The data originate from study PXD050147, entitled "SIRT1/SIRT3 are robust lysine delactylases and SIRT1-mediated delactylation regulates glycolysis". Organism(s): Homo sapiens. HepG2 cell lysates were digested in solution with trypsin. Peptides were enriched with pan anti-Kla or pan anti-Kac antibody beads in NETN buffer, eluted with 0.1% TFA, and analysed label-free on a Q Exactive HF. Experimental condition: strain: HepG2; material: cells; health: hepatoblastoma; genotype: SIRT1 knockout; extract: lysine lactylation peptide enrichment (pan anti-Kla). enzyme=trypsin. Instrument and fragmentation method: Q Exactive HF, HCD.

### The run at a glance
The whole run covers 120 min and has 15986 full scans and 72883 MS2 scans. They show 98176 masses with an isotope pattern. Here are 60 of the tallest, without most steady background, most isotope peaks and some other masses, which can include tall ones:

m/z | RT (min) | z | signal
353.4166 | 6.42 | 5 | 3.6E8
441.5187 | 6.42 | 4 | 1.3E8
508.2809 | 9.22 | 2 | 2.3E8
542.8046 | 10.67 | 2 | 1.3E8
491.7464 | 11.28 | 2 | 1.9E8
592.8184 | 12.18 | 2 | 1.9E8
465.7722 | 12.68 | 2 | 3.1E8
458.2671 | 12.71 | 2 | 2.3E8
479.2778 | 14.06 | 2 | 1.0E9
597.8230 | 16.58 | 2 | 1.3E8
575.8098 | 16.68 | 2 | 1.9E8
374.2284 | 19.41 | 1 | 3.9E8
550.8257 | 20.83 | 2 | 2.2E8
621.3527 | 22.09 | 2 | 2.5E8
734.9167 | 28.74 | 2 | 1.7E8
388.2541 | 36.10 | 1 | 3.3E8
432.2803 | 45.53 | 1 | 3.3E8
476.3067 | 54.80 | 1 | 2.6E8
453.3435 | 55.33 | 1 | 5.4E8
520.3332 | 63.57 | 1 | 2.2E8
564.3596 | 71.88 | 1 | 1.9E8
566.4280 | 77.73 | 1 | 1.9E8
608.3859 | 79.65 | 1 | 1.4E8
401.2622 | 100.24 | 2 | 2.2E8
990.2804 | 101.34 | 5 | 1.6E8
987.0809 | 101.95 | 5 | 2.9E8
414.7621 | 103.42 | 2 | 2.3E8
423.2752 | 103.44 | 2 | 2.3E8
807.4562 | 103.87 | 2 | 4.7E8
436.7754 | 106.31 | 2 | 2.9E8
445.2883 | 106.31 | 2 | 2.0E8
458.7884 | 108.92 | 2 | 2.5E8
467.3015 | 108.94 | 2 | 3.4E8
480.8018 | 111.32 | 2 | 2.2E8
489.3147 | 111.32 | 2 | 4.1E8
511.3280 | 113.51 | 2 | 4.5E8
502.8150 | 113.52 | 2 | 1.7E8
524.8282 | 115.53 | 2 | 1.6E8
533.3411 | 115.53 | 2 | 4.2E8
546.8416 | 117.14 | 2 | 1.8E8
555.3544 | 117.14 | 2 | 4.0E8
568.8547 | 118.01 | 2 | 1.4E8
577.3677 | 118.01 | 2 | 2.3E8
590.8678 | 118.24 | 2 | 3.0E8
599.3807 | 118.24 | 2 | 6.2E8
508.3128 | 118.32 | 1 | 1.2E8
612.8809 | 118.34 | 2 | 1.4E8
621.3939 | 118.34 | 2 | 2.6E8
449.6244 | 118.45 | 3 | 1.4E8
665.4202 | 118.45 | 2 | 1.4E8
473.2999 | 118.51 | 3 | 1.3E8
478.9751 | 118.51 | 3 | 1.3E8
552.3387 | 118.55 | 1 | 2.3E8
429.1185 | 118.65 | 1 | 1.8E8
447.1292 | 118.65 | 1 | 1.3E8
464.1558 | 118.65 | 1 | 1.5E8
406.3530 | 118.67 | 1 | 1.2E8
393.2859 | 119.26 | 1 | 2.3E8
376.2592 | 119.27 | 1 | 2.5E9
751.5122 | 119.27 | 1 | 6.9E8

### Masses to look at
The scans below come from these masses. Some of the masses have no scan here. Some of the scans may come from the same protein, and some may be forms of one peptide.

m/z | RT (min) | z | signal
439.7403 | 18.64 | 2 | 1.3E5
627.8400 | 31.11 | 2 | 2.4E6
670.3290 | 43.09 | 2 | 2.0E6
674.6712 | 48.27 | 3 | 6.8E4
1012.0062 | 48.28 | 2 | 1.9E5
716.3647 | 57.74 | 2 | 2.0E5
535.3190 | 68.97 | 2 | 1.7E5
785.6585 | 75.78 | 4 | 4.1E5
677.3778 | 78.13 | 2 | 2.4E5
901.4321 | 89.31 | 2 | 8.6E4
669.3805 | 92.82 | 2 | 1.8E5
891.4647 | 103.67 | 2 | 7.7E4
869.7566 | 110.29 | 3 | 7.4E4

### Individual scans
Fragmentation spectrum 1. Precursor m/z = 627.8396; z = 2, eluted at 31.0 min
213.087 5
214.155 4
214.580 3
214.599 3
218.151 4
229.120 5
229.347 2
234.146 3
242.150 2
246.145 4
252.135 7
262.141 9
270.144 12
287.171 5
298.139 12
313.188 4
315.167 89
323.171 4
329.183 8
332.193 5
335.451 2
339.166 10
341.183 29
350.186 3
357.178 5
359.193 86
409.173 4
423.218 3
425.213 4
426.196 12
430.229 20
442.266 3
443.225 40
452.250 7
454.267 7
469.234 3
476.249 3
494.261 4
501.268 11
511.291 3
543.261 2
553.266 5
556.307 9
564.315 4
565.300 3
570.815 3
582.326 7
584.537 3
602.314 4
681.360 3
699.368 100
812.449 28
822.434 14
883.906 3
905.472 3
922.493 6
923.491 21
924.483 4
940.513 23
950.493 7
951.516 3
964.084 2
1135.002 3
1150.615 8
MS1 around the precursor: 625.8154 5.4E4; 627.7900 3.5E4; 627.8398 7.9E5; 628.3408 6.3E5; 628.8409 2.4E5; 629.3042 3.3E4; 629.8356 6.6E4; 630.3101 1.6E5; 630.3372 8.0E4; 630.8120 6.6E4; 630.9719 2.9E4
Interpreted peaks: [(262.141, "y2"), (359.193, "y3"), (430.229, "y4"), (501.268, "y5"), (602.314, "y6"), (699.368, "y7"), (350.186, "y7++"), (812.449, "y8"), (940.513, "y9"), (570.815, "y10++"), (315.167, "b2"), (443.225, "b3"), (556.307, "b4"), (341.183, "y3-H2O"), (681.360, "y7-H2O"), (922.493, "y9-H2O"), (923.491, "y9-NH3"), (298.139, "b2-NH3"), (425.213, "b3-H2O"), (426.196, "b3-NH3"), (287.171, "a2"), (213.087, "internal PD"), (214.155, "internal QL-CO"), (242.150, "internal QL"), (252.135, "internal PTA-H2O"), (270.144, "internal PTA"), (329.183, "internal K[Lactyl]Q"), (442.266, "internal K[Lactyl]QL"), (553.266, "internal PTAAPD")]
Matches: {"NK[Lactyl]QLPTAAPDK": "probable, 90%"}
From: cAMP-regulated phosphoprotein 19 (ARPP19, P56211)

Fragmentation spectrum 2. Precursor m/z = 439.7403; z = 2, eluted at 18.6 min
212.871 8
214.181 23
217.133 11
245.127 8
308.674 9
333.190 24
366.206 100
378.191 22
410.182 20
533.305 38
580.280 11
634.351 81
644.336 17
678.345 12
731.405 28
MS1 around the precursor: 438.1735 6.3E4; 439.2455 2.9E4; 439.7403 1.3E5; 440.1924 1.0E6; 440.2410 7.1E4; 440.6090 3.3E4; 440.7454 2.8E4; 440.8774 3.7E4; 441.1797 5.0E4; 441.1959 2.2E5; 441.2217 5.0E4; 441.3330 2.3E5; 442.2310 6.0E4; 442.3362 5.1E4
Interpreted peaks: [(333.190, "y3"), (533.305, "y4"), (634.351, "y5"), (731.405, "y6"), (366.206, "y6++"), (245.127, "b2"), (308.674, "y5-H2O++"), (217.133, "a2")]
Matches: {"FPTK[Lactyl]TGR": "probable, 90%"}
From: S-adenosylhomocysteine hydrolase-like protein 1 (AHCYL1, O43865)

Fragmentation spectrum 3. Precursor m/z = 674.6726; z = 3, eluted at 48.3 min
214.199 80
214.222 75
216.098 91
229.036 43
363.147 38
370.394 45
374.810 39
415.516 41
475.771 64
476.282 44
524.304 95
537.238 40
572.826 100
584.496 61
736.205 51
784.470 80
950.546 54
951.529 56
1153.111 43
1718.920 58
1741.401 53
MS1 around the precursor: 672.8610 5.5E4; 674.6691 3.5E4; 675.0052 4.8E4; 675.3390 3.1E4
Interpreted peaks: [(950.546, "y8"), (475.771, "y8++"), (524.304, "y9++"), (572.826, "y10++"), (216.098, "b2")]
Matches: {"TNIDESAM[Oxidation]PPPPPQGVK[Lactyl]R": "outside chance, 30%"}
From: Double-strand-break repair protein rad21 homolog (RAD21, O60216), if the peptide is right

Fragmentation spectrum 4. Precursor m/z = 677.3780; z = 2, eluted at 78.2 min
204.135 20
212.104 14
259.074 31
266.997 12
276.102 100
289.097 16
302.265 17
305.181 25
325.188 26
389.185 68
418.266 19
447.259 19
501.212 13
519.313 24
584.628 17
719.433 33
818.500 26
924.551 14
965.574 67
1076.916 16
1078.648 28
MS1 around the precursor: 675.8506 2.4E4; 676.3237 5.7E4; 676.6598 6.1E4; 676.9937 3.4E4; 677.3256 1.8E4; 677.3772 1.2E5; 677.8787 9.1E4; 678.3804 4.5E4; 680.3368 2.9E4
Interpreted peaks: [(204.135, "y2"), (305.181, "y3"), (418.266, "y4"), (519.313, "y5"), (719.433, "y6"), (818.500, "y7"), (965.574, "y8"), (1078.648, "y9"), (276.102, "b2"), (389.185, "b3"), (212.104, "b2-CH4SO"), (259.074, "b2-NH3"), (325.188, "b3-CH4SO"), (447.259, "internal FVK[Lactyl]")]
Matches: {"M[Oxidation]QIFVK[Lactyl]TLTGK": "favoured, 75%"}
From: Ubiquitin-ribosomal protein eS31 fusion protein (RPS27A, P62979) (or a close relative), if the peptide is right

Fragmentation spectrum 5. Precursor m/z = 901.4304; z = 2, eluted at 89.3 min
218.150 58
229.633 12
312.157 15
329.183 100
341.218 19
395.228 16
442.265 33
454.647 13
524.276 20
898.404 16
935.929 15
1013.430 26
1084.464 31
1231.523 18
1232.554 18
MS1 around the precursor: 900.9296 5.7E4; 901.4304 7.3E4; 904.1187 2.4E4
Interpreted peaks: [(395.228, "y3"), (524.276, "y4"), (898.404, "y7"), (1013.430, "y8"), (1084.464, "y9"), (1231.523, "y10"), (329.183, "b2"), (442.265, "b3"), (312.157, "b2-NH3")]
Matches: {"K[Lactyl]QIQFADDMQEFTK as its M+1 isotope": "probable, 90%"}
From: S-adenosylhomocysteine hydrolase-like protein 1 (AHCYL1, O43865)

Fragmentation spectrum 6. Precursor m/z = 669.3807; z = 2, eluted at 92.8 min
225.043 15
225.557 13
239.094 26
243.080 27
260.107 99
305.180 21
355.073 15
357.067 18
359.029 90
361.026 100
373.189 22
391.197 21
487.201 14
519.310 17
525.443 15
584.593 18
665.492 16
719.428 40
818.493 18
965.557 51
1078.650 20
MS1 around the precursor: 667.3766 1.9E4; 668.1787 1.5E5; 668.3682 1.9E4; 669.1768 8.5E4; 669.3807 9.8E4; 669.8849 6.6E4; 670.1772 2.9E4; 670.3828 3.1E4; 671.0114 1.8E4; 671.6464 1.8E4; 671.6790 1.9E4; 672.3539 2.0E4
Interpreted peaks: [(305.180, "y3"), (519.310, "y5"), (719.428, "y6"), (818.493, "y7"), (965.557, "y8"), (1078.650, "y9"), (260.107, "b2"), (373.189, "b3"), (243.080, "b2-NH3")]
Matches: {"MQIFVK[Lactyl]TLTGK": "favoured, 75%"}
From: Ubiquitin-ribosomal protein eS31 fusion protein (RPS27A, P62979) (or a close relative), if the peptide is right

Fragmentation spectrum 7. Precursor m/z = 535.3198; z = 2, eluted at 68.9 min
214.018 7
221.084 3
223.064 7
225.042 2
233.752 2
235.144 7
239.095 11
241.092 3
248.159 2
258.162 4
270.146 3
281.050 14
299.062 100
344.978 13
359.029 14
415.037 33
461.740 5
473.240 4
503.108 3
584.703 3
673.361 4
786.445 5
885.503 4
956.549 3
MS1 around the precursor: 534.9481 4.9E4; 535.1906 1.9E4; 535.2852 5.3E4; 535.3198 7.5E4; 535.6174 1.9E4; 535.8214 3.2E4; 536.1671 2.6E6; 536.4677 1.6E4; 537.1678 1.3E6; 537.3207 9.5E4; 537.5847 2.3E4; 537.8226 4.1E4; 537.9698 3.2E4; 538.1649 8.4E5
Interpreted peaks: [(473.240, "y3"), (673.361, "y4"), (786.445, "y5"), (885.503, "y6"), (956.549, "y7")]
Matches: {"LAVLK[Lactyl]YYK": "uncertain, 40%"}
From: Ubiquitin-ribosomal protein eS31 fusion protein (RPS27A, P62979), if the peptide is right

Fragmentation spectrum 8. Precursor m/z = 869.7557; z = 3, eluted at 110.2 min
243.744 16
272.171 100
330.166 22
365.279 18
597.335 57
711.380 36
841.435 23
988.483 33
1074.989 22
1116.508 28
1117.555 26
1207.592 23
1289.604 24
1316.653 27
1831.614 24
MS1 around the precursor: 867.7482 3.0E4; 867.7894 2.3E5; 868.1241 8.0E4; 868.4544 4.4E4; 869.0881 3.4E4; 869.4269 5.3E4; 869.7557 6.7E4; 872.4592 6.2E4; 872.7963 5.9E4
Interpreted peaks: [(272.171, "y2"), (597.335, "y5"), (711.380, "y6"), (1316.653, "y10"), (1117.555, "y18++"), (1289.604, "b12"), (330.166, "internal K[Lactyl]E")]
Matches: {"KGGEADNLDEFLK[Lactyl]EFENPEVPR as its M+2 isotope": "outside chance, 35%"}
From: Double-strand-break repair protein rad21 homolog (RAD21, O60216), if the peptide is right

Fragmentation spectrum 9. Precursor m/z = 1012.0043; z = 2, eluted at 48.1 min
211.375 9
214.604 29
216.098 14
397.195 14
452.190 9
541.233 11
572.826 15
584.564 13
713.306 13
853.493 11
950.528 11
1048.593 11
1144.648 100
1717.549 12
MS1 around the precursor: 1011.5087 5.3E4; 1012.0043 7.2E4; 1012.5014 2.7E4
Interpreted peaks: [(853.493, "y7"), (950.528, "y8"), (1144.648, "y10"), (572.826, "y10++"), (216.098, "b2"), (713.306, "b7-H2O")]
Matches: {"TNIDESAM[Oxidation]PPPPPQGVK[Lactyl]R as its M+1 isotope": "uncertain, 40%"}
From: Double-strand-break repair protein rad21 homolog (RAD21, O60216), if the peptide is right

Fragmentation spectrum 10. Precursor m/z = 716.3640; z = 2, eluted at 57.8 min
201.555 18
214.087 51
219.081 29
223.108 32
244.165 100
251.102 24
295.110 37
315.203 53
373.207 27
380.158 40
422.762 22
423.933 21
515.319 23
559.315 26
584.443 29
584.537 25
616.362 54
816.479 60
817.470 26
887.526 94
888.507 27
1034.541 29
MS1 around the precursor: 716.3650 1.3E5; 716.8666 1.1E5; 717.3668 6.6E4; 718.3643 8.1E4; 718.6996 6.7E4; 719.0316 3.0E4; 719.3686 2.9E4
Interpreted peaks: [(244.165, "y2"), (315.203, "y3"), (515.319, "y4"), (616.362, "y5"), (816.479, "y7"), (887.526, "y8"), (1034.541, "y9"), (251.102, "b2"), (380.158, "b3-H2O"), (223.108, "a2"), (219.081, "internal M[Oxidation]A"), (295.110, "internal FM[Oxidation]"), (373.207, "internal TK[Lactyl]A")]
Matches: {"YSFM[Oxidation]ATVTK[Lactyl]APK": "favoured, 75%"}
From: S-adenosylhomocysteine hydrolase-like protein 1 (AHCYL1, O43865), if the peptide is right

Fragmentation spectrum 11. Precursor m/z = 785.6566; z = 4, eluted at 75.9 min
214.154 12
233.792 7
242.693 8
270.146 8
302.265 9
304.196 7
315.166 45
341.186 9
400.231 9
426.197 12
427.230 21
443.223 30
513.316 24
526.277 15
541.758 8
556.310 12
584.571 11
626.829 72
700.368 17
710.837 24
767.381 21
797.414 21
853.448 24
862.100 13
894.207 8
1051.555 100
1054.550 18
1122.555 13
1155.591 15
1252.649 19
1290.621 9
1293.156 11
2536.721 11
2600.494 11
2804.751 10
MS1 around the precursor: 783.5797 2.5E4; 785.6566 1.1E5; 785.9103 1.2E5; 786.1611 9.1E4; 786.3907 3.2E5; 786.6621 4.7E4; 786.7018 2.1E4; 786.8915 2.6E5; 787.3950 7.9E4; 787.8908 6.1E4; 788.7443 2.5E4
Interpreted peaks: [(400.231, "y3"), (513.316, "y4"), (853.448, "y7"), (427.230, "y7++"), (1051.555, "y9"), (526.277, "y9++"), (1122.555, "y20++"), (862.100, "y24+++"), (315.166, "b2"), (443.223, "b3"), (556.310, "b4"), (426.197, "b3-NH3"), (270.146, "b4-NH3++")]
Matches: {"NK[Lactyl]QLPTAAPDKTEVTGDHIPTPQDLPQR": "uncertain, 40%"}
From: cAMP-regulated phosphoprotein 19 (ARPP19, P56211), if the peptide is right

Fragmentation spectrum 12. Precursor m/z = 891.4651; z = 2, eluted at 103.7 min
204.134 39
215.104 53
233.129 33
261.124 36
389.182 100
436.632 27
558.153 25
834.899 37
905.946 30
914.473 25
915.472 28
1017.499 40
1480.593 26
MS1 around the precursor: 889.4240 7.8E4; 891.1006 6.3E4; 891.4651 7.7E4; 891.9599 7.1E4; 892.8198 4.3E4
Interpreted peaks: no ion series assigned
Matches: no reliable match

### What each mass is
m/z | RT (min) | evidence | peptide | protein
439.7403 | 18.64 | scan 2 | FPTK[Lactyl]TGR | AHCYL1
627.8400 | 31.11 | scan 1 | NK[Lactyl]QLPTAAPDK | ARPP19
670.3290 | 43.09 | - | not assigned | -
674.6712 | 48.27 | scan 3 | TNIDESAM[Oxidation]PPPPPQGVK[Lactyl]R (only a guess) | RAD21, if the peptide is right
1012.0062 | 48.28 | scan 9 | TNIDESAM[Oxidation]PPPPPQGVK[Lactyl]R as its M+1 isotope (only a guess) | RAD21, if the peptide is right
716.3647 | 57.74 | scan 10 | YSFM[Oxidation]ATVTK[Lactyl]APK (uncertain) | AHCYL1, if the peptide is right
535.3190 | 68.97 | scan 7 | LAVLK[Lactyl]YYK (only a guess) | RPS27A, if the peptide is right
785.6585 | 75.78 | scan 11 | NK[Lactyl]QLPTAAPDKTEVTGDHIPTPQDLPQR (only a guess) | ARPP19, if the peptide is right
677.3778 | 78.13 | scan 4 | M[Oxidation]QIFVK[Lactyl]TLTGK (uncertain) | RPS27A (or a close relative), if the peptide is right
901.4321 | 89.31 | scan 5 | K[Lactyl]QIQFADDMQEFTK as its M+1 isotope | AHCYL1
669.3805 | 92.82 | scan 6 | MQIFVK[Lactyl]TLTGK (uncertain) | RPS27A (or a close relative), if the peptide is right
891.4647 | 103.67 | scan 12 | not assigned | -
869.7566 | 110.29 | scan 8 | KGGEADNLDEFLK[Lactyl]EFENPEVPR as its M+2 isotope (only a guess) | RAD21, if the peptide is right

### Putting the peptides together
- Scans 2 and 5: 2 peptides of S-adenosylhomocysteine hydrolase-like protein 1 (AHCYL1, O43865). These scans cover residues 40-60 of its 530 residues. Scan 10 may belong here too.